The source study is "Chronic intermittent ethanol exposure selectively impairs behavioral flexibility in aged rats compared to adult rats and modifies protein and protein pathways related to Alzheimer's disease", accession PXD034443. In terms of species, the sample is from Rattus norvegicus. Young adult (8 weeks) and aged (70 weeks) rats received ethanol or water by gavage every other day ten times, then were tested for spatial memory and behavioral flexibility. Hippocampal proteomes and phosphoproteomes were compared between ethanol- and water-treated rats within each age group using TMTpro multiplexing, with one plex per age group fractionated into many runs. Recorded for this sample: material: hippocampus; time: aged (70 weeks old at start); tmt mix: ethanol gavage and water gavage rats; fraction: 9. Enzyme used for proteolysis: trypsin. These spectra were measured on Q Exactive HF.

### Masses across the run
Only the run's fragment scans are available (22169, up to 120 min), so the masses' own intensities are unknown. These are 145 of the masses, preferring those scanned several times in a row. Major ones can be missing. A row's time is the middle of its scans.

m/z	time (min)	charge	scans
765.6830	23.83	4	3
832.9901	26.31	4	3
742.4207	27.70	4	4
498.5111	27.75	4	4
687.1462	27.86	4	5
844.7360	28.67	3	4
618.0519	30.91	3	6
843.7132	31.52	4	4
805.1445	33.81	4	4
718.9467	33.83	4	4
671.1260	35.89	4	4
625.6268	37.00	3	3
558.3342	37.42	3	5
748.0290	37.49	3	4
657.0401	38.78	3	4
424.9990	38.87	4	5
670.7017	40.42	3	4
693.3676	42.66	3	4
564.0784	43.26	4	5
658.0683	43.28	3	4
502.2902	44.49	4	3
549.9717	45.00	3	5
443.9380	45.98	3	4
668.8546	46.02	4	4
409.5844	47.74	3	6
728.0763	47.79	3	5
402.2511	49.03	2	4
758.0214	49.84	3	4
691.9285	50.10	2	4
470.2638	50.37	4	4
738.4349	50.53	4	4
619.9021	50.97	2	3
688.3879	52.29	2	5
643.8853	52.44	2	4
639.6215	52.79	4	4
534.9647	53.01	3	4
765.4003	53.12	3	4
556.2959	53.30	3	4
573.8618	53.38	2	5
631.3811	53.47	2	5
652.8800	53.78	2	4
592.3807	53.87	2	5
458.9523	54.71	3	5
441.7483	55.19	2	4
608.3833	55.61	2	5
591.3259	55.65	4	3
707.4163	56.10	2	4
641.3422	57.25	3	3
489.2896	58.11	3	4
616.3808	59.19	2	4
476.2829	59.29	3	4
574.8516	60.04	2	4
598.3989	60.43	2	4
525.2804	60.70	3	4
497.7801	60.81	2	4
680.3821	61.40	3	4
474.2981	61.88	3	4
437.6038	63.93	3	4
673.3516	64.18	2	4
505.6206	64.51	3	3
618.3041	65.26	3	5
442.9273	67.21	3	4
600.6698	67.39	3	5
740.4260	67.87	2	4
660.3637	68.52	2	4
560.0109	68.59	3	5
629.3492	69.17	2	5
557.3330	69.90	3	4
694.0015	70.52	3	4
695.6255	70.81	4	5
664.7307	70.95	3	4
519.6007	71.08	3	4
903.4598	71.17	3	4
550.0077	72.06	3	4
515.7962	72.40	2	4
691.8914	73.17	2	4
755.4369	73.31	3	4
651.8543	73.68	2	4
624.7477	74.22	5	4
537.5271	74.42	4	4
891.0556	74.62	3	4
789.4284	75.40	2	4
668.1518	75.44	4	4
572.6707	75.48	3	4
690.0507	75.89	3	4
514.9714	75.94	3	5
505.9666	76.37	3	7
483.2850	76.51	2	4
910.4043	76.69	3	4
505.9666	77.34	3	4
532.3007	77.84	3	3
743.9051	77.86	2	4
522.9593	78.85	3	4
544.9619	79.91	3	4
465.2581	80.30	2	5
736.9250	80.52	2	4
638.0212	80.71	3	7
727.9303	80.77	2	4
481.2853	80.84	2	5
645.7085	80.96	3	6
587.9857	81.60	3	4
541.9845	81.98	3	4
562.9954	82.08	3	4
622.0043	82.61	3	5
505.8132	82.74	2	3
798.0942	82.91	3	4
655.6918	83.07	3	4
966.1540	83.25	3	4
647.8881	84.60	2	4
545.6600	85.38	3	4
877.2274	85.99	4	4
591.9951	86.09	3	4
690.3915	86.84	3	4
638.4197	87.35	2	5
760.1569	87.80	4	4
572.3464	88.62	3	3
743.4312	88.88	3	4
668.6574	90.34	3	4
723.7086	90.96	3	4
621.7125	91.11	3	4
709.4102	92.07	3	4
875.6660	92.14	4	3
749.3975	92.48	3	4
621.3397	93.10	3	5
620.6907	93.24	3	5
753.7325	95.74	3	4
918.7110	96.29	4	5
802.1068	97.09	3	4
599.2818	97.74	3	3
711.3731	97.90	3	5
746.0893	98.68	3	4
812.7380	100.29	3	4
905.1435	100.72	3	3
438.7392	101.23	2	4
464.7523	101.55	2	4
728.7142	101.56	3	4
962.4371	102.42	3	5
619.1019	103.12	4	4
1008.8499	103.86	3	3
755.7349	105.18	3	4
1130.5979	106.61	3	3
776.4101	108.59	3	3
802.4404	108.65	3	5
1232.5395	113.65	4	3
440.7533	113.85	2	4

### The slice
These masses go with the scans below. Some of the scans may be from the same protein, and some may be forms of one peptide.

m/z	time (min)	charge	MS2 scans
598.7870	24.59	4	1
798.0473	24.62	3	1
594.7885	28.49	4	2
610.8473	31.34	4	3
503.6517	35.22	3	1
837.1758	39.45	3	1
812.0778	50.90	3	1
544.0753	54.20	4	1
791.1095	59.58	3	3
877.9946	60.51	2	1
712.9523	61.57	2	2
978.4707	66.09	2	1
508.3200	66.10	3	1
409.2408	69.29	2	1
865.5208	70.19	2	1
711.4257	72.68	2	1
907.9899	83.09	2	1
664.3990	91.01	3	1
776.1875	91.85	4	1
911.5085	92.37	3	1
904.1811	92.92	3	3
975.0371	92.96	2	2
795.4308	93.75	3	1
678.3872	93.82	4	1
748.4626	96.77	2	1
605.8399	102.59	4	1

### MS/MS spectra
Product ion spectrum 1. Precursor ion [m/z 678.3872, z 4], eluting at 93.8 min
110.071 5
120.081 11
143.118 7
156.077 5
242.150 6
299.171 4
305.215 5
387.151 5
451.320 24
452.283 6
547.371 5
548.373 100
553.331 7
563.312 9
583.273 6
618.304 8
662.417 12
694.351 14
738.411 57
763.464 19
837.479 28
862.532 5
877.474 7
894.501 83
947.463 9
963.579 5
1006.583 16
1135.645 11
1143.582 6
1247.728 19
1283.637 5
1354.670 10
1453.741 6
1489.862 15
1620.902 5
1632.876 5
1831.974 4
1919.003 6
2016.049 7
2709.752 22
Best match: (tmtpro)-FTANVGIQIVGDDLTVTNPK(tmtpro)
Chance of being right: 0.99
Peak identities:
110.071 5 ?
120.081 11 imm(F)
143.118 7 ?
156.077 5 ?
242.150 6 int. IQ
299.171 4 int. GIQ
305.215 5 intact tag
387.151 5 int. VGDD
451.320 24 y1
452.283 6 b1
547.371 5 ?
548.373 100 y2
553.331 7 b2
563.312 9 ?
583.273 6 ?
618.304 8 ?
662.417 12 y3
694.351 14 ?
738.411 57 b4
763.464 19 y4
837.479 28 b5
862.532 5 y5
877.474 7 b6-NH3
894.501 83 b6
947.463 9 ?
963.579 5 y6
1006.583 16 ?
1135.645 11 b8
1143.582 6 ?
1247.728 19 ?
1283.637 5 ?
1354.670 10 ?
1453.741 6 ?
1489.862 15 ?
1620.902 5 ?
1632.876 5 ?
1831.974 4 b15-NH3
1919.003 6 ?
2016.049 7 ?
2709.752 22 ?

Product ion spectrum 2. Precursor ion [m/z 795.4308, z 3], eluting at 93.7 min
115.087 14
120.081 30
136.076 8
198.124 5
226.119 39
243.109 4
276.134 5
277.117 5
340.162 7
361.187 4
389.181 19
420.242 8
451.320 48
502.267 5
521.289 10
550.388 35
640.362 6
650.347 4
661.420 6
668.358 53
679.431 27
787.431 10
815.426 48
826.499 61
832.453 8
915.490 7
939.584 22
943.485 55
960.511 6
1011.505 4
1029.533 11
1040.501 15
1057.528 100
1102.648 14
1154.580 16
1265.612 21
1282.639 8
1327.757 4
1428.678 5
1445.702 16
Best match: (tmtpro)-DTFFQNPQYIFEVK(tmtpro)
Chance of being right: 0.99
Peak identities:
115.087 14 ?
120.081 30 imm(F)
136.076 8 imm(Y)
198.124 5 int. PQ-CO
226.119 39 int. PQ
243.109 4 int. QN
276.134 5 int. FQ
277.117 5 int. FE
340.162 7 int. QNP
361.187 4 ?
389.181 19 int. PQY
420.242 8 b1
451.320 48 y1
502.267 5 int. PQYI
521.289 10 b2
550.388 35 y2
640.362 6 a3
650.347 4 b3-H2O
661.420 6 y3-H2O
668.358 53 b3
679.431 27 y3
787.431 10 a4
815.426 48 b4
826.499 61 y4
832.453 8 ?
915.490 7 a5
939.584 22 y5
943.485 55 b5
960.511 6 ?
1011.505 4 ?
1029.533 11 a6
1040.501 15 b6-NH3
1057.528 100 b6
1102.648 14 y6
1154.580 16 b7
1265.612 21 b8-NH3
1282.639 8 b8
1327.757 4 y8
1428.678 5 b9-NH3
1445.702 16 b9

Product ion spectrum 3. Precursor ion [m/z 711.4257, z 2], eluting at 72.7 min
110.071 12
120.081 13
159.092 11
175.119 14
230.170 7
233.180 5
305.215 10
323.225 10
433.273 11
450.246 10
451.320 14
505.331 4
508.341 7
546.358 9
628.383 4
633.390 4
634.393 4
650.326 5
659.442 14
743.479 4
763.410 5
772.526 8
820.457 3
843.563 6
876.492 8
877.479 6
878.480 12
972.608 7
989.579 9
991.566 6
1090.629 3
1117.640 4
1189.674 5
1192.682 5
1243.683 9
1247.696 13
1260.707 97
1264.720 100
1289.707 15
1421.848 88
Best match: (tmtpro)-QILIAEFQR
Chance of being right: 0.99
Peak identities:
110.071 12 ?
120.081 13 imm(F)
159.092 11 ?
175.119 14 y1
230.170 7 ?
233.180 5 ?
305.215 10 intact tag
323.225 10 ?
433.273 11 b1
450.246 10 y3
451.320 14 ?
505.331 4 ?
508.341 7 ?
546.358 9 b2
628.383 4 ?
633.390 4 ?
634.393 4 ?
650.326 5 y5
659.442 14 b3
743.479 4 ?
763.410 5 y6
772.526 8 b4
820.457 3 ?
843.563 6 b5
876.492 8 y7
877.479 6 ?
878.480 12 ?
972.608 7 b6
989.579 9 y8
991.566 6 ?
1090.629 3 ?
1117.640 4 ?
1189.674 5 ?
1192.682 5 ?
1243.683 9 ?
1247.696 13 ?
1260.707 97 ?
1264.720 100 ?
1289.707 15 ?
1421.848 88 precursor

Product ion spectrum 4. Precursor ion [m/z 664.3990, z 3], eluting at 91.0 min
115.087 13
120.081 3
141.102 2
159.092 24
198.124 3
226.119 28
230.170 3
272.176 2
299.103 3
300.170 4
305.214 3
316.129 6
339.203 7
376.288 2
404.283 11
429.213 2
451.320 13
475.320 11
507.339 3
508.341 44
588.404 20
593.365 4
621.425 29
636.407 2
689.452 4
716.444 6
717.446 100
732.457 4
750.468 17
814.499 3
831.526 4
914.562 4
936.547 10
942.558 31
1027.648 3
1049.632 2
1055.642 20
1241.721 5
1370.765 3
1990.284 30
Best match: (tmtpro)-VALEPQLWELGK(tmtpro)
Chance of being right: 0.99
Peak identities:
115.087 13 ?
120.081 3 ?
141.102 2 ?
159.092 24 imm(W)
198.124 3 int. PQ-CO
226.119 28 int. PQ
230.170 3 ?
272.176 2 int. LW-CO
299.103 3 ?
300.170 4 int. LW
305.214 3 intact tag
316.129 6 int. WE
339.203 7 int. PQL
376.288 2 a1
404.283 11 b1
429.213 2 int. LWE
451.320 13 y1
475.320 11 b2
507.339 3 ?
508.341 44 y2
588.404 20 b3
593.365 4 ?
621.425 29 y3
636.407 2 ?
689.452 4 a4
716.444 6 ?
717.446 100 b4
732.457 4 y4-H2O
750.468 17 y4
814.499 3 b5
831.526 4 ?
914.562 4 a6
936.547 10 y5
942.558 31 b6
1027.648 3 a7
1049.632 2 y6
1055.642 20 b7
1241.721 5 b8
1370.765 3 b9
1990.284 30 ?

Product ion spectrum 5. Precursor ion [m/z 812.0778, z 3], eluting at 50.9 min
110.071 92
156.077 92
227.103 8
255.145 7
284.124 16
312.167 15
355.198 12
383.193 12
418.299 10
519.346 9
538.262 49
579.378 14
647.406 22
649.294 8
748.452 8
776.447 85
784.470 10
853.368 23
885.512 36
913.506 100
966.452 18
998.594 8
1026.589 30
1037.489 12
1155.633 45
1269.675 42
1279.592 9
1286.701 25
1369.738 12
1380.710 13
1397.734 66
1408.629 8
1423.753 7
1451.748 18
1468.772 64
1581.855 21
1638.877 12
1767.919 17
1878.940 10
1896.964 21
Best match: (tmtpro)-LTQEHLENQALGEEPEGVH
Chance of being right: 0.99
Peak identities:
110.071 92 imm(H)
156.077 92 y1
227.103 8 int. EP
255.145 7 y2
284.124 16 int. PEG
312.167 15 y3
355.198 12 ?
383.193 12 int. PEGV
418.299 10 b1
519.346 9 b2
538.262 49 y5
579.378 14 ?
647.406 22 b3
649.294 8 y6-H2O
748.452 8 a4
776.447 85 b4
784.470 10 ?
853.368 23 y8
885.512 36 a5
913.506 100 b5
966.452 18 y9
998.594 8 a6
1026.589 30 b6
1037.489 12 y10
1155.633 45 b7
1269.675 42 b8
1279.592 9 y12
1286.701 25 ?
1369.738 12 a9
1380.710 13 b9-NH3
1397.734 66 b9
1408.629 8 y13
1423.753 7 ?
1451.748 18 b10-NH3
1468.772 64 b10
1581.855 21 b11
1638.877 12 b12
1767.919 17 b13
1878.940 10 b14-H2O
1896.964 21 b14

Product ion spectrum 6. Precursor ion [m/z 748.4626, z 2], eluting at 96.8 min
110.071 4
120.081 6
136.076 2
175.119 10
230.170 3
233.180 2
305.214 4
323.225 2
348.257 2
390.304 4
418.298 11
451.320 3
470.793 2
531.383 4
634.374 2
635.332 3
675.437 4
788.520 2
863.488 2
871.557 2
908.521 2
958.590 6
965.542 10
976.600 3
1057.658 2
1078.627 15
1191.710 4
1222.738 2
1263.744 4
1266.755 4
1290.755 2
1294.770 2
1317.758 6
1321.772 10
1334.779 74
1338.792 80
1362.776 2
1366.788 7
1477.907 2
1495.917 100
Best match: (tmtpro)-LLGSLTSVFVR
Chance of being right: 0.99
Peak identities:
110.071 4 ?
120.081 6 imm(F)
136.076 2 ?
175.119 10 y1
230.170 3 ?
233.180 2 ?
305.214 4 intact tag
323.225 2 ?
348.257 2 ?
390.304 4 a1
418.298 11 b1
451.320 3 ?
470.793 2 ?
531.383 4 b2
634.374 2 ?
635.332 3 ?
675.437 4 b4
788.520 2 b5
863.488 2 ?
871.557 2 b6-H2O
908.521 2 y8
958.590 6 b7-H2O
965.542 10 y9
976.600 3 b7
1057.658 2 b8-H2O
1078.627 15 y10
1191.710 4 ?
1222.738 2 b9
1263.744 4 ?
1266.755 4 ?
1290.755 2 ?
1294.770 2 ?
1317.758 6 ?
1321.772 10 ?
1334.779 74 ?
1338.792 80 ?
1362.776 2 ?
1366.788 7 ?
1477.907 2 ?
1495.917 100 precursor

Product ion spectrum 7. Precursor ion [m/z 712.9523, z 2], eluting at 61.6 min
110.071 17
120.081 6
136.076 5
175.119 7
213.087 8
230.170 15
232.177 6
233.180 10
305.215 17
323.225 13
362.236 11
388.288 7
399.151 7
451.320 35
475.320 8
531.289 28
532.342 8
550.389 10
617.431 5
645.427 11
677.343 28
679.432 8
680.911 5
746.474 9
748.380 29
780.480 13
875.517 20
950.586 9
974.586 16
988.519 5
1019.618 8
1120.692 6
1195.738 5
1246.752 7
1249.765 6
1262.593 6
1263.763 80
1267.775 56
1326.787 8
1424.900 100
Best match: (tmtpro)-GLGLTEVK(tmtpro)
Chance of being right: 0.99
Peak identities:
110.071 17 ?
120.081 6 ?
136.076 5 ?
175.119 7 ?
213.087 8 ?
230.170 15 ?
232.177 6 ?
233.180 10 ?
305.215 17 intact tag
323.225 13 ?
362.236 11 b1
388.288 7 ?
399.151 7 ?
451.320 35 y1
475.320 8 b2
531.289 28 ?
532.342 8 b3
550.389 10 y2
617.431 5 a4
645.427 11 b4
677.343 28 ?
679.432 8 y3
680.911 5 ?
746.474 9 b5
748.380 29 ?
780.480 13 y4
875.517 20 b6
950.586 9 y6
974.586 16 b7
988.519 5 ?
1019.618 8 ?
1120.692 6 ?
1195.738 5 ?
1246.752 7 ?
1249.765 6 ?
1262.593 6 ?
1263.763 80 ?
1267.775 56 ?
1326.787 8 ?
1424.900 100 precursor

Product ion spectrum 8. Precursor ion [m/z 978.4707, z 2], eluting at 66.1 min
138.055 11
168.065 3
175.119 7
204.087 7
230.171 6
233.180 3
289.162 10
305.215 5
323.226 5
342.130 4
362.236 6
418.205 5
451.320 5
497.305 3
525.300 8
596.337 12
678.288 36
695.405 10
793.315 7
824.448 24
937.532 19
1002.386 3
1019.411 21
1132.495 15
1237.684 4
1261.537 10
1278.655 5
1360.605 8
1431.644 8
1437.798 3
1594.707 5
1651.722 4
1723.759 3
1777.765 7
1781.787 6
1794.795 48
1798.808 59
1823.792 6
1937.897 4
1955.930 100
Best match: (tmtpro)-GYAVELPEDMEENR
Chance of being right: 0.99
Peak identities:
138.055 11 ?
168.065 3 ?
175.119 7 y1
204.087 7 ?
230.171 6 ?
233.180 3 ?
289.162 10 y2
305.215 5 intact tag
323.226 5 ?
342.130 4 int. PED
362.236 6 b1
418.205 5 y3
451.320 5 ?
497.305 3 a2
525.300 8 b2
596.337 12 b3
678.288 36 y5
695.405 10 b4
793.315 7 y6
824.448 24 b5
937.532 19 b6
1002.386 3 y8-NH3
1019.411 21 y8
1132.495 15 y9
1237.684 4 ?
1261.537 10 y10
1278.655 5 b9
1360.605 8 y11
1431.644 8 y12
1437.798 3 ?
1594.707 5 y13
1651.722 4 ?
1723.759 3 ?
1777.765 7 ?
1781.787 6 ?
1794.795 48 ?
1798.808 59 ?
1823.792 6 ?
1937.897 4 ?
1955.930 100 precursor

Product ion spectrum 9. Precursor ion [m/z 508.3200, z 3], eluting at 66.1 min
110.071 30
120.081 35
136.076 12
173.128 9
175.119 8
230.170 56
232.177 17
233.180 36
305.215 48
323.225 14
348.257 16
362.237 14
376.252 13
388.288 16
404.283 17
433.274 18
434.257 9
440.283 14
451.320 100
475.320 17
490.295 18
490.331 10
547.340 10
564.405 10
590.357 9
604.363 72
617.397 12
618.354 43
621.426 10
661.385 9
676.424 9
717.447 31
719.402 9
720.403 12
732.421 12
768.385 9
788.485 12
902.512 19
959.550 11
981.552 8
Best match: (tmtpro)-GLELANGIK(tmtpro)
Chance of being right: 0.99
Peak identities:
110.071 30 ?
120.081 35 ?
136.076 12 ?
173.128 9 ?
175.119 8 ?
230.170 56 ?
232.177 17 ?
233.180 36 ?
305.215 48 intact tag
323.225 14 ?
348.257 16 ?
362.237 14 b1
376.252 13 ?
388.288 16 ?
404.283 17 ?
433.274 18 ?
434.257 9 ?
440.283 14 ?
451.320 100 y1
475.320 17 b2
490.295 18 ?
490.331 10 ?
547.340 10 ?
564.405 10 y2
590.357 9 ?
604.363 72 b3
617.397 12 ?
618.354 43 ?
621.426 10 y3
661.385 9 ?
676.424 9 ?
717.447 31 b4
719.402 9 ?
720.403 12 ?
732.421 12 ?
768.385 9 ?
788.485 12 b5
902.512 19 ?
959.550 11 b7
981.552 8 ?

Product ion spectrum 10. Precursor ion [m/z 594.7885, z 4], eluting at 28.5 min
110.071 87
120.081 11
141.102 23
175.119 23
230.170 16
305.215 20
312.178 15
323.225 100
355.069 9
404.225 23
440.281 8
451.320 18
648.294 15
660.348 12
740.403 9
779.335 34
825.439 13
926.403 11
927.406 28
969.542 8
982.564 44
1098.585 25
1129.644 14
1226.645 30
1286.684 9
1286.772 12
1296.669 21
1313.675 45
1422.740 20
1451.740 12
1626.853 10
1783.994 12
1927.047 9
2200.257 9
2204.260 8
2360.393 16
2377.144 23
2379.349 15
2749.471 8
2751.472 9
Best match: (tmtpro)-RGPGEPAEQSHFMEDGTAR
Chance of being right: 0.99
Peak identities:
110.071 87 imm(H)
120.081 11 imm(F)
141.102 23 ?
175.119 23 y1
230.170 16 ?
305.215 20 intact tag
312.178 15 ?
323.225 100 ?
355.069 9 ?
404.225 23 y4
440.281 8 ?
451.320 18 ?
648.294 15 y6
660.348 12 ?
740.403 9 ?
779.335 34 y7
825.439 13 ?
926.403 11 y8
927.406 28 ?
969.542 8 b7
982.564 44 ?
1098.585 25 b8
1129.644 14 ?
1226.645 30 b9
1286.684 9 ?
1286.772 12 ?
1296.669 21 ?
1313.675 45 b10
1422.740 20 ?
1451.740 12 ?
1626.853 10 ?
1783.994 12 ?
1927.047 9 ?
2200.257 9 ?
2204.260 8 ?
2360.393 16 ?
2377.144 23 ?
2379.349 15 ?
2749.471 8 ?
2751.472 9 ?

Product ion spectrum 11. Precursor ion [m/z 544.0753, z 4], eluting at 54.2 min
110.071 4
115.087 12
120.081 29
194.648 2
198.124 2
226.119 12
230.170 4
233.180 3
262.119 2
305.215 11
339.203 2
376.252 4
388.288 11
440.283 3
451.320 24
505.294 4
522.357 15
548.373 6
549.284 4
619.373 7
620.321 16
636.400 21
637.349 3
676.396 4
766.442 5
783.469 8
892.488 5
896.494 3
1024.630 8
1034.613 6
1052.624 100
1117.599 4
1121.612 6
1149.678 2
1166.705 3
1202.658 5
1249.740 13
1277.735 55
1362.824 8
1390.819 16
Best match: (tmtpro)-AEDK(tmtpro)PQLFNAK(tmtpro)
Chance of being right: 0.99
Peak identities:
110.071 4 ?
115.087 12 ?
120.081 29 imm(F)
194.648 2 ?
198.124 2 int. PQ-CO
226.119 12 int. PQ
230.170 4 ?
233.180 3 ?
262.119 2 int. FN
305.215 11 intact tag
339.203 2 int. PQL
376.252 4 b1
388.288 11 ?
440.283 3 ?
451.320 24 y1
505.294 4 b2
522.357 15 y2
548.373 6 ?
549.284 4 ?
619.373 7 y3-NH3
620.321 16 b3
636.400 21 y3
637.349 3 ?
676.396 4 ?
766.442 5 y4-NH3
783.469 8 y4
892.488 5 ?
896.494 3 ?
1024.630 8 a4
1034.613 6 b4-H2O
1052.624 100 b4
1117.599 4 ?
1121.612 6 ?
1149.678 2 b5
1166.705 3 ?
1202.658 5 ?
1249.740 13 a6
1277.735 55 b6
1362.824 8 a7
1390.819 16 b7

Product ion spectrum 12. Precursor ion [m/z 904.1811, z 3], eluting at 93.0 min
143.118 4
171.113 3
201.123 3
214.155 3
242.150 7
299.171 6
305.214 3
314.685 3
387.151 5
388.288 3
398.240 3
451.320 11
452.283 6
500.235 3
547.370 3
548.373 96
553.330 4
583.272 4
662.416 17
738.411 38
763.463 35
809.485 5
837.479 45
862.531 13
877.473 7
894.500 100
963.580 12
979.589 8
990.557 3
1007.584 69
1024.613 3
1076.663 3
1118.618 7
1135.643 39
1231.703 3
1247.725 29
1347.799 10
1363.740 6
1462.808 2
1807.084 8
Same neutral mass as scan 1, in a different charge state. Recurring here: scan 1's b6, b8, y1, y2, y3, y4, y5 and y6.
Best match: (tmtpro)-FTANVGIQIVGDDLTVTNPK(tmtpro)
Chance of being right: 0.99
Peak identities:
143.118 4 int. GI-CO
171.113 3 int. GI
201.123 3 int. TV
214.155 3 int. IQ-CO
242.150 7 int. IQ
299.171 6 int. GIQ
305.214 3 intact tag
314.685 3 ?
387.151 5 int. VGDD
388.288 3 ?
398.240 3 int. VGIQ
451.320 11 y1
452.283 6 b1
500.235 3 ?
547.370 3 ?
548.373 96 y2
553.330 4 b2
583.272 4 ?
662.416 17 y3
738.411 38 b4
763.463 35 y4
809.485 5 a5
837.479 45 b5
862.531 13 y5
877.473 7 b6-NH3
894.500 100 b6
963.580 12 y6
979.589 8 a7
990.557 3 b7-NH3
1007.584 69 b7
1024.613 3 ?
1076.663 3 y7
1118.618 7 b8-NH3
1135.643 39 b8
1231.703 3 b9-NH3
1247.725 29 ?
1347.799 10 b10
1363.740 6 y10
1462.808 2 y11
1807.084 8 ?

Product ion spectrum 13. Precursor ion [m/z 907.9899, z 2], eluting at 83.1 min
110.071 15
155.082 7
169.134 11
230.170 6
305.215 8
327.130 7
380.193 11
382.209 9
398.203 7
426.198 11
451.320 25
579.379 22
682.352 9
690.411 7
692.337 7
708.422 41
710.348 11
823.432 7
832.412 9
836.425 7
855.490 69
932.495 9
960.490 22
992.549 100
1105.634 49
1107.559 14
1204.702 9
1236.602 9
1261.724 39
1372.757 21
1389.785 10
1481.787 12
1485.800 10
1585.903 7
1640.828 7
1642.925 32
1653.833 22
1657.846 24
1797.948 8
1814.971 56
Best match: GDGPVQGVIHFEQK(tmtpro)
Chance of being right: 0.99
Peak identities:
110.071 15 imm(H)
155.082 7 int. GP
169.134 11 ?
230.170 6 ?
305.215 8 intact tag
327.130 7 b4
380.193 11 ?
382.209 9 int. GPVQ
398.203 7 a5
426.198 11 b5
451.320 25 y1
579.379 22 y2
682.352 9 a8
690.411 7 y3-H2O
692.337 7 b8-H2O
708.422 41 y3
710.348 11 b8
823.432 7 b9
832.412 9 ?
836.425 7 ?
855.490 69 y4
932.495 9 a10
960.490 22 b10
992.549 100 y5
1105.634 49 y6
1107.559 14 b11
1204.702 9 y7
1236.602 9 b12
1261.724 39 y8
1372.757 21 y9-NH3
1389.785 10 y9
1481.787 12 ?
1485.800 10 ?
1585.903 7 y11
1640.828 7 ?
1642.925 32 y12
1653.833 22 ?
1657.846 24 ?
1797.948 8 ?
1814.971 56 precursor

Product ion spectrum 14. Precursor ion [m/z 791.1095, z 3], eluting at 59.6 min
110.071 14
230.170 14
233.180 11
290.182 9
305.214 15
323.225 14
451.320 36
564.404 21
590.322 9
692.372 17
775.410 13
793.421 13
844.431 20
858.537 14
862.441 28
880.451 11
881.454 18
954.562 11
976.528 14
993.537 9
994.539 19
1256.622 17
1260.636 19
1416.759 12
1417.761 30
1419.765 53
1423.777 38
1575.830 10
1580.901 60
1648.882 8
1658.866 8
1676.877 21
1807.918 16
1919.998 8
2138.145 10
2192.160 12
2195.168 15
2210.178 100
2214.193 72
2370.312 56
Best match: (tmtpro)-TSILRPGGSEDASTMLK(tmtpro)
Chance of being right: 0.90
Peak identities:
110.071 14 ?
230.170 14 ?
233.180 11 ?
290.182 9 ?
305.214 15 intact tag
323.225 14 ?
451.320 36 y1
564.404 21 y2
590.322 9 ?
692.372 17 ?
775.410 13 ?
793.421 13 ?
844.431 20 ?
858.537 14 b5-NH3
862.441 28 ?
880.451 11 ?
881.454 18 ?
954.562 11 y6
976.528 14 ?
993.537 9 ?
994.539 19 ?
1256.622 17 ?
1260.636 19 ?
1416.759 12 ?
1417.761 30 b11
1419.765 53 ?
1423.777 38 ?
1575.830 10 b13
1580.901 60 ?
1648.882 8 a14
1658.866 8 b14-H2O
1676.877 21 b14
1807.918 16 b15
1919.998 8 ?
2138.145 10 ?
2192.160 12 ?
2195.168 15 ?
2210.178 100 ?
2214.193 72 ?
2370.312 56 ?

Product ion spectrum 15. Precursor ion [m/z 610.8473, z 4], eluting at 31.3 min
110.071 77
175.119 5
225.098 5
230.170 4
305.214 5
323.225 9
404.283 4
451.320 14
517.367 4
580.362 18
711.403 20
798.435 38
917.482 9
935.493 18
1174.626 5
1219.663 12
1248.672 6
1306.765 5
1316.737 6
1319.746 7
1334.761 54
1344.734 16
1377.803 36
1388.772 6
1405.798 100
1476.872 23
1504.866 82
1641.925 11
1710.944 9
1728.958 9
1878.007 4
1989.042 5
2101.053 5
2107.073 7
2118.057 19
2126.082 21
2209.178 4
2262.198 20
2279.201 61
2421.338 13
Best match: (tmtpro)-VLHQRPNANAVHSMEK(tmtpro) with an M+1 precursor
Chance of being right: 0.99
Peak identities:
110.071 77 imm(H)
175.119 5 ?
225.098 5 int. HS
230.170 4 ?
305.214 5 intact tag
323.225 9 ?
404.283 4 b1
451.320 14 y1
517.367 4 b2
580.362 18 y2
711.403 20 y3
798.435 38 y4
917.482 9 y5-H2O
935.493 18 y5
1174.626 5 ?
1219.663 12 ?
1248.672 6 ?
1306.765 5 a9
1316.737 6 ?
1319.746 7 ?
1334.761 54 b9
1344.734 16 ?
1377.803 36 a10
1388.772 6 b10-NH3
1405.798 100 b10
1476.872 23 a11
1504.866 82 b11
1641.925 11 b12
1710.944 9 b13-H2O
1728.958 9 b13
1878.007 4 ?
1989.042 5 b15
2101.053 5 ?
2107.073 7 ?
2118.057 19 ?
2126.082 21 ?
2209.178 4 ?
2262.198 20 ?
2279.201 61 ?
2421.338 13 ?

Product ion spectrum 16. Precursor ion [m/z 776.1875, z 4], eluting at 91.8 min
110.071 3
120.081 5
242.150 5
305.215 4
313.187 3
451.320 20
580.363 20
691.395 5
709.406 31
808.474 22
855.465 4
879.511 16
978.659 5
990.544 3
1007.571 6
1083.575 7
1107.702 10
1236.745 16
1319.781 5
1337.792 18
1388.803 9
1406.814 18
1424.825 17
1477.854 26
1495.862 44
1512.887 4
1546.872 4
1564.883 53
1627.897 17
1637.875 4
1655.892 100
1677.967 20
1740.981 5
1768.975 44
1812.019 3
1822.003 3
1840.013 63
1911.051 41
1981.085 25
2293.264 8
Best match: (tmtpro)-QK(tmtpro)LEETSAC(cam)LAAALQAVEEK(tmtpro)
Chance of being right: 0.99
Peak identities:
110.071 3 ?
120.081 5 ?
242.150 5 int. LQ
305.215 4 intact tag
313.187 3 int. ALQ
451.320 20 y1
580.363 20 y2
691.395 5 y3-H2O
709.406 31 y3
808.474 22 y4
855.465 4 ?
879.511 16 y5
978.659 5 b3
990.544 3 y6-NH3
1007.571 6 y6
1083.575 7 ?
1107.702 10 b4
1236.745 16 b5
1319.781 5 b6-H2O
1337.792 18 b6
1388.803 9 ?
1406.814 18 b7-H2O
1424.825 17 b7
1477.854 26 b8-H2O
1495.862 44 b8
1512.887 4 ?
1546.872 4 ?
1564.883 53 ?
1627.897 17 a9
1637.875 4 b9-H2O
1655.892 100 b9
1677.967 20 ?
1740.981 5 a10
1768.975 44 b10
1812.019 3 a11
1822.003 3 b11-H2O
1840.013 63 b11
1911.051 41 b12
1981.085 25 ?
2293.264 8 ?

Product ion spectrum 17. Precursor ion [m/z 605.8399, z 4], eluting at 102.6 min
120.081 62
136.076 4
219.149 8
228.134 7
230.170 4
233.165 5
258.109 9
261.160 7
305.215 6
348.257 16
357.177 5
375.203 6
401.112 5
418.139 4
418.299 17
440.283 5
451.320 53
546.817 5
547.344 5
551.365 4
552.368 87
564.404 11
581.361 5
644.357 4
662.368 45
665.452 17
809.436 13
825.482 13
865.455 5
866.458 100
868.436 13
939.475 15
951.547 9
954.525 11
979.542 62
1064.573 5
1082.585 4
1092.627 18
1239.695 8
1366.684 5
Best match: (tmtpro)-IEDFGLLFVQEC(cam)ITK(tmtpro)
Chance of being right: 0.99
Peak identities:
120.081 62 imm(F)
136.076 4 ?
219.149 8 ?
228.134 7 int. VQ
230.170 4 ?
233.165 5 int. LF-CO
258.109 9 int. QE
261.160 7 int. LF
305.215 6 intact tag
348.257 16 ?
357.177 5 int. VQE
375.203 6 int. FVQ
401.112 5 ?
418.139 4 int. QEC(cam)
418.299 17 b1
440.283 5 ?
451.320 53 y1
546.817 5 ?
547.344 5 b2
551.365 4 ?
552.368 87 y2
564.404 11 ?
581.361 5 ?
644.357 4 b3-H2O
662.368 45 b3
665.452 17 y3
809.436 13 b4
825.482 13 y4
865.455 5 ?
866.458 100 b5
868.436 13 ?
939.475 15 ?
951.547 9 a6
954.525 11 y5
979.542 62 b6
1064.573 5 y6-H2O
1082.585 4 y6
1092.627 18 b7
1239.695 8 b8
1366.684 5 ?

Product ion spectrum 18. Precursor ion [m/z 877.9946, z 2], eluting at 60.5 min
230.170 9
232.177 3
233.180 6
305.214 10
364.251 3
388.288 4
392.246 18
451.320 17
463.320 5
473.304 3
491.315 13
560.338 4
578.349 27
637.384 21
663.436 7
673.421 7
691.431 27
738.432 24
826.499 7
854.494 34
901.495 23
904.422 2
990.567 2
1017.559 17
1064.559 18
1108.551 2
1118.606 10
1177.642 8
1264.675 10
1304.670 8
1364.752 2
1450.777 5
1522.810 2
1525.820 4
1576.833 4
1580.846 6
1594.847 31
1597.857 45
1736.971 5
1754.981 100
Best match: (tmtpro)-SVSLYYTGEK(tmtpro)
Chance of being right: 0.99
Peak identities:
230.170 9 ?
232.177 3 ?
233.180 6 ?
305.214 10 intact tag
364.251 3 a1
388.288 4 ?
392.246 18 b1
451.320 17 y1
463.320 5 a2
473.304 3 b2-H2O
491.315 13 b2
560.338 4 b3-H2O
578.349 27 b3
637.384 21 y3
663.436 7 a4
673.421 7 b4-H2O
691.431 27 b4
738.432 24 y4
826.499 7 a5
854.494 34 b5
901.495 23 y5
904.422 2 ?
990.567 2 ?
1017.559 17 b6
1064.559 18 y6
1108.551 2 ?
1118.606 10 b7
1177.642 8 y7
1264.675 10 y8
1304.670 8 b9
1364.752 2 ?
1450.777 5 ?
1522.810 2 ?
1525.820 4 ?
1576.833 4 ?
1580.846 6 ?
1594.847 31 ?
1597.857 45 ?
1736.971 5 ?
1754.981 100 precursor

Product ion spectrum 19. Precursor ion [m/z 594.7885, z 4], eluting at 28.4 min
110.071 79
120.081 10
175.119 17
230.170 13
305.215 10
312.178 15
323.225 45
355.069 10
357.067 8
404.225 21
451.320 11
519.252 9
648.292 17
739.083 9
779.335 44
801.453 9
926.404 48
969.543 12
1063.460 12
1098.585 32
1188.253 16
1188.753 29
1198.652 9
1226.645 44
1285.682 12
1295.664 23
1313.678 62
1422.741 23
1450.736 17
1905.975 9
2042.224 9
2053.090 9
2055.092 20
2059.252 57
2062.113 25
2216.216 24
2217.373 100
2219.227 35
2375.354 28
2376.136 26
Same precursor as scan 10 and at about the same time. Shared peaks include scan 10's b8, b9, b10, y1, y4, y6, y7 and y8.
Best match: (tmtpro)-RGPGEPAEQSHFMEDGTAR
Chance of being right: 0.99
Peak identities:
110.071 79 imm(H)
120.081 10 imm(F)
175.119 17 y1
230.170 13 ?
305.215 10 intact tag
312.178 15 ?
323.225 45 ?
355.069 10 ?
357.067 8 ?
404.225 21 y4
451.320 11 ?
519.252 9 y5
648.292 17 y6
739.083 9 ?
779.335 44 y7
801.453 9 b5
926.404 48 y8
969.543 12 b7
1063.460 12 y9
1098.585 32 b8
1188.253 16 ?
1188.753 29 ?
1198.652 9 a9
1226.645 44 b9
1285.682 12 a10
1295.664 23 b10-H2O
1313.678 62 b10
1422.741 23 a11
1450.736 17 b11
1905.975 9 ?
2042.224 9 ?
2053.090 9 ?
2055.092 20 ?
2059.252 57 ?
2062.113 25 ?
2216.216 24 ?
2217.373 100 ?
2219.227 35 ?
2375.354 28 ?
2376.136 26 precursor

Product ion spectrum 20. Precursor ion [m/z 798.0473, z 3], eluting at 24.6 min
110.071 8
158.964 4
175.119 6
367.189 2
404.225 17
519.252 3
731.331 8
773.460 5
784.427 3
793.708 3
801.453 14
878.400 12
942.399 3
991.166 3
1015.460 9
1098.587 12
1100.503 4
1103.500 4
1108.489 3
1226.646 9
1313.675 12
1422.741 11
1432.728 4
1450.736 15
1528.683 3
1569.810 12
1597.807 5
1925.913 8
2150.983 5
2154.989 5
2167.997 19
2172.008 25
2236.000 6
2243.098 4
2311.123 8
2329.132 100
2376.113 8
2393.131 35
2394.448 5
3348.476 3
Against scan 10, this peptide measures about 16.00 Da heavier. Recurring here: scan 10's b8, b9, b10, y1 and y4. Moved by the same mass: that scan's y8 to 942.399.
Best match: (tmtpro)-RGPGEPAEQSHFM(ox)EDGTAR
Chance of being right: 0.99
Peak identities:
110.071 8 imm(H)
158.964 4 ?
175.119 6 y1
367.189 2 ?
404.225 17 y4
519.252 3 y5
731.331 8 y7-CH4SO
773.460 5 a5
784.427 3 b5-NH3
793.708 3 ?
801.453 14 b5
878.400 12 y8-CH4SO
942.399 3 y8
991.166 3 ?
1015.460 9 y9-CH4SO
1098.587 12 b8
1100.503 4 b18-H2O 2+
1103.500 4 ?
1108.489 3 ?
1226.646 9 b9
1313.675 12 b10
1422.741 11 a11
1432.728 4 b11-H2O
1450.736 15 b11
1528.683 3 ?
1569.810 12 a12
1597.807 5 b12
1925.913 8 ?
2150.983 5 ?
2154.989 5 ?
2167.997 19 ?
2172.008 25 ?
2236.000 6 ?
2243.098 4 ?
2311.123 8 ?
2329.132 100 ?
2376.113 8 ?
2393.131 35 ?
2394.448 5 ?
3348.476 3 ?

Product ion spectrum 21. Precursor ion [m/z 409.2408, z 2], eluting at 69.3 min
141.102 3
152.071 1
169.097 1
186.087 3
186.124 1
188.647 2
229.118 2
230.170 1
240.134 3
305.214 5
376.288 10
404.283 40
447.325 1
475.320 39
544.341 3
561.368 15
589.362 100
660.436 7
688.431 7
Best match: not identified

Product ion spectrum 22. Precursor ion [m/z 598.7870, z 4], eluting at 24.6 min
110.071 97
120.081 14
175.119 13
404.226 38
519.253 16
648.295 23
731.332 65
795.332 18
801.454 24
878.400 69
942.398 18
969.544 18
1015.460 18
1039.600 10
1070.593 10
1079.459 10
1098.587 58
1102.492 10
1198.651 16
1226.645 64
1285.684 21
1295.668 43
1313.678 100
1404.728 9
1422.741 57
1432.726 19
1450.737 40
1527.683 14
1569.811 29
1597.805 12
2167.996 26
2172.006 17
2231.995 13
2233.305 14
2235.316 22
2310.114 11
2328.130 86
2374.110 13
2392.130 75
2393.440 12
The same neutral mass as scan 20, in a different charge state and at about the same time. Recurring here: that scan's b9, b10, b11, b12, y1, y4, y5 and y8.
Best match: (tmtpro)-RGPGEPAEQSHFM(ox)EDGTAR
Chance of being right: 0.99
Peak identities:
110.071 97 imm(H)
120.081 14 imm(F)
175.119 13 y1
404.226 38 y4
519.253 16 y5
648.295 23 y6
731.332 65 y7-CH4SO
795.332 18 y7
801.454 24 b5
878.400 69 y8-CH4SO
942.398 18 y8
969.544 18 b7
1015.460 18 y9-CH4SO
1039.600 10 ?
1070.593 10 a8
1079.459 10 y9
1098.587 58 b8
1102.492 10 y10-CH4SO
1198.651 16 a9
1226.645 64 b9
1285.684 21 a10
1295.668 43 b10-H2O
1313.678 100 b10
1404.728 9 ?
1422.741 57 a11
1432.726 19 b11-H2O
1450.737 40 b11
1527.683 14 y14-CH4SO
1569.811 29 a12
1597.805 12 b12
2167.996 26 ?
2172.006 17 ?
2231.995 13 ?
2233.305 14 ?
2235.316 22 ?
2310.114 11 ?
2328.130 86 ?
2374.110 13 ?
2392.130 75 precursor
2393.440 12 ?

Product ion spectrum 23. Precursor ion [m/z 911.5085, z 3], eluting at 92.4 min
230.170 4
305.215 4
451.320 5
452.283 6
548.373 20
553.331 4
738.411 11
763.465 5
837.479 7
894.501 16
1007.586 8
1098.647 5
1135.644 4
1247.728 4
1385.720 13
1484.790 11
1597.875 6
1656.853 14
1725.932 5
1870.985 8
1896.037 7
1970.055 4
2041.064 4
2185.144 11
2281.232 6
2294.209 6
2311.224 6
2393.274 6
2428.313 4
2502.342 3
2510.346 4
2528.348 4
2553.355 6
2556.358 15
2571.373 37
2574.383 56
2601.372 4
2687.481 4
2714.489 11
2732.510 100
Relative to scan 12, the neutral mass is about 21.98 Da heavier. Shared peaks include that scan's b4, b5, b6, b7, b8, y1, y2 and y4. Moved by the same mass: scan 12's y10 to 1385.720, y11 to 1484.790.
Best match: (tmtpro)-FTANVGIQIVGDDLTVTNPK(tmtpro) with a sodium ion in place of a proton (+21.982 Da) (unlocalised)
Chance of being right: 0.90
Peak identities:
230.170 4 ?
305.215 4 intact tag
451.320 5 y1
452.283 6 b1
548.373 20 y2
553.331 4 b2
738.411 11 b4
763.465 5 y4
837.479 7 b5
894.501 16 b6
1007.586 8 b7
1098.647 5 ?
1135.644 4 b8
1247.728 4 ?
1385.720 13 y10
1484.790 11 y11
1597.875 6 y12
1656.853 14 b13
1725.932 5 y13
1870.985 8 b15
1896.037 7 y15
1970.055 4 b16
2041.064 4 ?
2185.144 11 b18
2281.232 6 y19
2294.209 6 ?
2311.224 6 ?
2393.274 6 ?
2428.313 4 ?
2502.342 3 ?
2510.346 4 ?
2528.348 4 ?
2553.355 6 ?
2556.358 15 ?
2571.373 37 ?
2574.383 56 ?
2601.372 4 ?
2687.481 4 ?
2714.489 11 ?
2732.510 100 precursor

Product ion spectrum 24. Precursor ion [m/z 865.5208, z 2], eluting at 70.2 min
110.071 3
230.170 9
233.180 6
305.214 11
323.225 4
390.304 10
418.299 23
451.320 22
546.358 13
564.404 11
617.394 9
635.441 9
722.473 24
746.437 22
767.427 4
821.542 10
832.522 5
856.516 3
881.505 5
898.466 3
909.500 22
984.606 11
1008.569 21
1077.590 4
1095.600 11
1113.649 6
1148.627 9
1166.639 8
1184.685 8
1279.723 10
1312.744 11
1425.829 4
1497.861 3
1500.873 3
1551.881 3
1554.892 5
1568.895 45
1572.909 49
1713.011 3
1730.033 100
Best match: (tmtpro)-IQAEYVSALK(tmtpro)
Chance of being right: 0.99
Peak identities:
110.071 3 ?
230.170 9 ?
233.180 6 ?
305.214 11 intact tag
323.225 4 ?
390.304 10 a1
418.299 23 b1
451.320 22 y1
546.358 13 b2
564.404 11 y2
617.394 9 b3
635.441 9 y3
722.473 24 y4
746.437 22 b4
767.427 4 ?
821.542 10 y5
832.522 5 ?
856.516 3 precursor-H2O 2+
881.505 5 a5
898.466 3 ?
909.500 22 b5
984.606 11 y6
1008.569 21 b6
1077.590 4 b7-H2O
1095.600 11 b7
1113.649 6 y7
1148.627 9 b8-H2O
1166.639 8 b8
1184.685 8 y8
1279.723 10 b9
1312.744 11 y9
1425.829 4 ?
1497.861 3 ?
1500.873 3 ?
1551.881 3 ?
1554.892 5 ?
1568.895 45 ?
1572.909 49 ?
1713.011 3 ?
1730.033 100 precursor

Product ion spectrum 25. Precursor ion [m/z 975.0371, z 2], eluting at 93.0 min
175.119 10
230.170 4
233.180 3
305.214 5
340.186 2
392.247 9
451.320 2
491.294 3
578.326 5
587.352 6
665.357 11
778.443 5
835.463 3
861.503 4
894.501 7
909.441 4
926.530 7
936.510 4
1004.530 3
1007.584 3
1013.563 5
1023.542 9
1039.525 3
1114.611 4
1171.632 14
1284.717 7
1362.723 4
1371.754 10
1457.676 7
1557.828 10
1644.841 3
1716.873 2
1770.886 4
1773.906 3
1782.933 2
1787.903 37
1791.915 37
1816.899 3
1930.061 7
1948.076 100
Best match: (tmtpro)-SWSLGTSPLEVLAER
Chance of being right: 0.99
Peak identities:
175.119 10 y1
230.170 4 ?
233.180 3 ?
305.214 5 intact tag
340.186 2 int. PLE
392.247 9 b1
451.320 2 ?
491.294 3 ?
578.326 5 b2
587.352 6 y5
665.357 11 b3
778.443 5 b4
835.463 3 b5
861.503 4 ?
894.501 7 ?
909.441 4 ?
926.530 7 y8
936.510 4 b6
1004.530 3 ?
1007.584 3 ?
1013.563 5 y9
1023.542 9 b7
1039.525 3 ?
1114.611 4 y10
1171.632 14 y11
1284.717 7 y12
1362.723 4 b10
1371.754 10 y13
1457.676 7 ?
1557.828 10 y14
1644.841 3 ?
1716.873 2 ?
1770.886 4 ?
1773.906 3 ?
1782.933 2 ?
1787.903 37 ?
1791.915 37 ?
1816.899 3 ?
1930.061 7 ?
1948.076 100 ?

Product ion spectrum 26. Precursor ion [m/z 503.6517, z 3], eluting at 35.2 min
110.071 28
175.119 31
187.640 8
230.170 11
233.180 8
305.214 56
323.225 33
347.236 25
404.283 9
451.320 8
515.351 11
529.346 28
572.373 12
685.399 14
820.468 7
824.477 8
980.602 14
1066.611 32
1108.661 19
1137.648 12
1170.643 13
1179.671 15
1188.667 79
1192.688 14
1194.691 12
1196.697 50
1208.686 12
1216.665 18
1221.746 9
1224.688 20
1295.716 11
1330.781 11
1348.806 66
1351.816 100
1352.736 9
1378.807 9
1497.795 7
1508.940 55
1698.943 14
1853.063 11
Best match: (tmtpro)-K(tmtpro)QDQLLR
Chance of being right: 0.90
Peak identities:
110.071 28 ?
175.119 31 y1
187.640 8 ?
230.170 11 ?
233.180 8 ?
305.214 56 intact tag
323.225 33 ?
347.236 25 ?
404.283 9 ?
451.320 8 ?
515.351 11 ?
529.346 28 y4
572.373 12 ?
685.399 14 ?
820.468 7 ?
824.477 8 ?
980.602 14 b3
1066.611 32 ?
1108.661 19 b4
1137.648 12 ?
1170.643 13 ?
1179.671 15 ?
1188.667 79 ?
1192.688 14 ?
1194.691 12 ?
1196.697 50 ?
1208.686 12 ?
1216.665 18 ?
1221.746 9 b5
1224.688 20 ?
1295.716 11 ?
1330.781 11 ?
1348.806 66 ?
1351.816 100 ?
1352.736 9 ?
1378.807 9 ?
1497.795 7 ?
1508.940 55 precursor
1698.943 14 ?
1853.063 11 ?

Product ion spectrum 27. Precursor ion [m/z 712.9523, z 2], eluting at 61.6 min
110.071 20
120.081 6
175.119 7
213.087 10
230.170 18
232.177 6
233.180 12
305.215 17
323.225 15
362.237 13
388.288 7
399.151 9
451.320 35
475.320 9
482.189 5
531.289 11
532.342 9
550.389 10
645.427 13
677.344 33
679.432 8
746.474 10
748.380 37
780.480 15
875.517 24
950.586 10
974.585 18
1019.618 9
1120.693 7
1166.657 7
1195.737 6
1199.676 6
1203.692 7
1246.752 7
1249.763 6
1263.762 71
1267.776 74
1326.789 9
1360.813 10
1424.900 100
The same precursor as scan 7 and at about the same time. Recurring here: scan 7's b5, b6, b7, y1, y2, y3, y4 and y6.
Best match: (tmtpro)-GLGLTEVK(tmtpro)
Chance of being right: 0.99
Peak identities:
110.071 20 ?
120.081 6 ?
175.119 7 ?
213.087 10 ?
230.170 18 ?
232.177 6 ?
233.180 12 ?
305.215 17 intact tag
323.225 15 ?
362.237 13 b1
388.288 7 ?
399.151 9 ?
451.320 35 y1
475.320 9 b2
482.189 5 ?
531.289 11 ?
532.342 9 b3
550.389 10 y2
645.427 13 b4
677.344 33 ?
679.432 8 y3
746.474 10 b5
748.380 37 ?
780.480 15 y4
875.517 24 b6
950.586 10 y6
974.585 18 b7
1019.618 9 ?
1120.693 7 ?
1166.657 7 ?
1195.737 6 ?
1199.676 6 ?
1203.692 7 ?
1246.752 7 ?
1249.763 6 ?
1263.762 71 ?
1267.776 74 ?
1326.789 9 ?
1360.813 10 ?
1424.900 100 precursor

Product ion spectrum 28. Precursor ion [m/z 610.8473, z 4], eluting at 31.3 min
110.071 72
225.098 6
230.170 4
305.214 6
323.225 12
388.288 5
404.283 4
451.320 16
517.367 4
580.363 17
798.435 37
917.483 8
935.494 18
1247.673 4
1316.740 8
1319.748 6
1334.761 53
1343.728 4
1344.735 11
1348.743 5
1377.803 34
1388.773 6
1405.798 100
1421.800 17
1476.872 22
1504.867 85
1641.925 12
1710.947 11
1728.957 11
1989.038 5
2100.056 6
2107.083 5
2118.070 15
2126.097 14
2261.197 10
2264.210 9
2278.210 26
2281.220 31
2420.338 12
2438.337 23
Best match: (tmtpro)-VLHQRPNANAVHSMEK(tmtpro) with an M+1 precursor
Chance of being right: 0.99
Peak identities:
110.071 72 imm(H)
225.098 6 int. HS
230.170 4 ?
305.214 6 intact tag
323.225 12 ?
388.288 5 ?
404.283 4 b1
451.320 16 y1
517.367 4 b2
580.363 17 y2
798.435 37 y4
917.483 8 y5-H2O
935.494 18 y5
1247.673 4 ?
1316.740 8 b9-H2O
1319.748 6 ?
1334.761 53 b9
1343.728 4 ?
1344.735 11 ?
1348.743 5 ?
1377.803 34 a10
1388.773 6 b10-NH3
1405.798 100 b10
1421.800 17 ?
1476.872 22 a11
1504.867 85 b11
1641.925 12 b12
1710.947 11 b13-H2O
1728.957 11 b13
1989.038 5 b15
2100.056 6 ?
2107.083 5 ?
2118.070 15 ?
2126.097 14 ?
2261.197 10 ?
2264.210 9 ?
2278.210 26 ?
2281.220 31 ?
2420.338 12 ?
2438.337 23 ?

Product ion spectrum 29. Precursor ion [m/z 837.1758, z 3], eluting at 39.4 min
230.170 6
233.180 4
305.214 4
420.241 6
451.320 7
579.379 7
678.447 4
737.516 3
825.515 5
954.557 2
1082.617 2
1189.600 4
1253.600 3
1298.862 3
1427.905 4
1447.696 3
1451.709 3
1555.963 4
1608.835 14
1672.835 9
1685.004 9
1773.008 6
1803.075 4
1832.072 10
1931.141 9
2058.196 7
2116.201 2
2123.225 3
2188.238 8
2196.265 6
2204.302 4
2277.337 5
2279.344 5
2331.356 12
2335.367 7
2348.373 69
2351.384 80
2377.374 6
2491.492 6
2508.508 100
Best match: (tmtpro)-K(tmtpro)K(tmtpro)EEQEFVQK(tmtpro)
Chance of being right: 0.99
Peak identities:
230.170 6 ?
233.180 4 ?
305.214 4 intact tag
420.241 6 ?
451.320 7 y1
579.379 7 y2
678.447 4 y3
737.516 3 b1
825.515 5 y4
954.557 2 y5
1082.617 2 y6
1189.600 4 ?
1253.600 3 ?
1298.862 3 b3
1427.905 4 b4
1447.696 3 ?
1451.709 3 ?
1555.963 4 b5
1608.835 14 ?
1672.835 9 ?
1685.004 9 b6
1773.008 6 y9
1803.075 4 ?
1832.072 10 b7
1931.141 9 b8
2058.196 7 ?
2116.201 2 ?
2123.225 3 ?
2188.238 8 ?
2196.265 6 ?
2204.302 4 ?
2277.337 5 ?
2279.344 5 ?
2331.356 12 ?
2335.367 7 ?
2348.373 69 ?
2351.384 80 ?
2377.374 6 ?
2491.492 6 ?
2508.508 100 ?

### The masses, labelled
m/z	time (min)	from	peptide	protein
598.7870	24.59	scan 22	(tmtpro)-RGPGEPAEQSHFM(ox)EDGTAR	Caskin1
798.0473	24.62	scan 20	(tmtpro)-RGPGEPAEQSHFM(ox)EDGTAR	Caskin1
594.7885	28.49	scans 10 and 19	(tmtpro)-RGPGEPAEQSHFMEDGTAR	Caskin1
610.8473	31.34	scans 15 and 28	(tmtpro)-VLHQRPNANAVHSMEK(tmtpro) with an M+1 precursor	Hdac4
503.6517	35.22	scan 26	(tmtpro)-K(tmtpro)QDQLLR	Inpp5k
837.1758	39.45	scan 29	(tmtpro)-K(tmtpro)K(tmtpro)EEQEFVQK(tmtpro)	Slk
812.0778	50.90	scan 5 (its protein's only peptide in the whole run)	(tmtpro)-LTQEHLENQALGEEPEGVH	Vhl (rests on one peptide)
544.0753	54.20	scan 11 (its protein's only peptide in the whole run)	(tmtpro)-AEDK(tmtpro)PQLFNAK(tmtpro)	Fam171b (rests on one peptide)
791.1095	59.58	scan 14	(tmtpro)-TSILRPGGSEDASTMLK(tmtpro)	Thop1
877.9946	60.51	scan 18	(tmtpro)-SVSLYYTGEK(tmtpro)	Ncl
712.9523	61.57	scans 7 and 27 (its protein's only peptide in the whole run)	(tmtpro)-GLGLTEVK(tmtpro)	KIAA1671 homolog (A0A0G2JZ88) (rests on one peptide)
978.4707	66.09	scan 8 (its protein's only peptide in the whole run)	(tmtpro)-GYAVELPEDMEENR	Tdrkh (rests on one peptide)
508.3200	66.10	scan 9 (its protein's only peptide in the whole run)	(tmtpro)-GLELANGIK(tmtpro)	Ide (rests on one peptide)
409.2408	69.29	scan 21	not assigned	-
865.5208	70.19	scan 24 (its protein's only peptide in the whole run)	(tmtpro)-IQAEYVSALK(tmtpro)	Mmaa (rests on one peptide)
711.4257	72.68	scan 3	(tmtpro)-QILIAEFQR	Hdac4
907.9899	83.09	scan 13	GDGPVQGVIHFEQK(tmtpro)	Sod1
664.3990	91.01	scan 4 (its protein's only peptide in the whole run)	(tmtpro)-VALEPQLWELGK(tmtpro)	Lpcat4 (rests on one peptide)
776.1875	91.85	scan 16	(tmtpro)-QK(tmtpro)LEETSAC(cam)LAAALQAVEEK(tmtpro)	Caskin1
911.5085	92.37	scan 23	(tmtpro)-FTANVGIQIVGDDLTVTNPK(tmtpro) with a sodium ion in place of a proton (+21.982 Da) (unlocalised)	Eno2
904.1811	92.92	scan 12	(tmtpro)-FTANVGIQIVGDDLTVTNPK(tmtpro)	Eno2
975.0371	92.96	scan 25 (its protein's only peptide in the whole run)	(tmtpro)-SWSLGTSPLEVLAER	Mical3 (rests on one peptide)
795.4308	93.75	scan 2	(tmtpro)-DTFFQNPQYIFEVK(tmtpro)	Capn5
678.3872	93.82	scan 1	(tmtpro)-FTANVGIQIVGDDLTVTNPK(tmtpro)	Eno2
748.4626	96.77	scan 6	(tmtpro)-LLGSLTSVFVR	Hdac4
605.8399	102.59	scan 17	(tmtpro)-IEDFGLLFVQEC(cam)ITK(tmtpro)	Inpp5k

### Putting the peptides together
- Scans 3, 6, 15 and 28: 3 peptides of Histone deacetylase (Hdac4, A0A8L2UKG8). These scans cover residues 86-94, 741-751 and 1007-1022 of its 1087 residues.
- Scans 10, 16, 19, 20 and 22: 2 peptides of Caskin-1 (Caskin1, Q8VHK2). These scans cover residues 1080-1098 and 1369-1388 of its 1430 residues.
- Scans 17 and 26: 2 peptides of Inositol polyphosphate 5-phosphatase K (Inpp5k, Q5XIU8). These scans cover residues 200-214 and 231-237 of its 446 residues.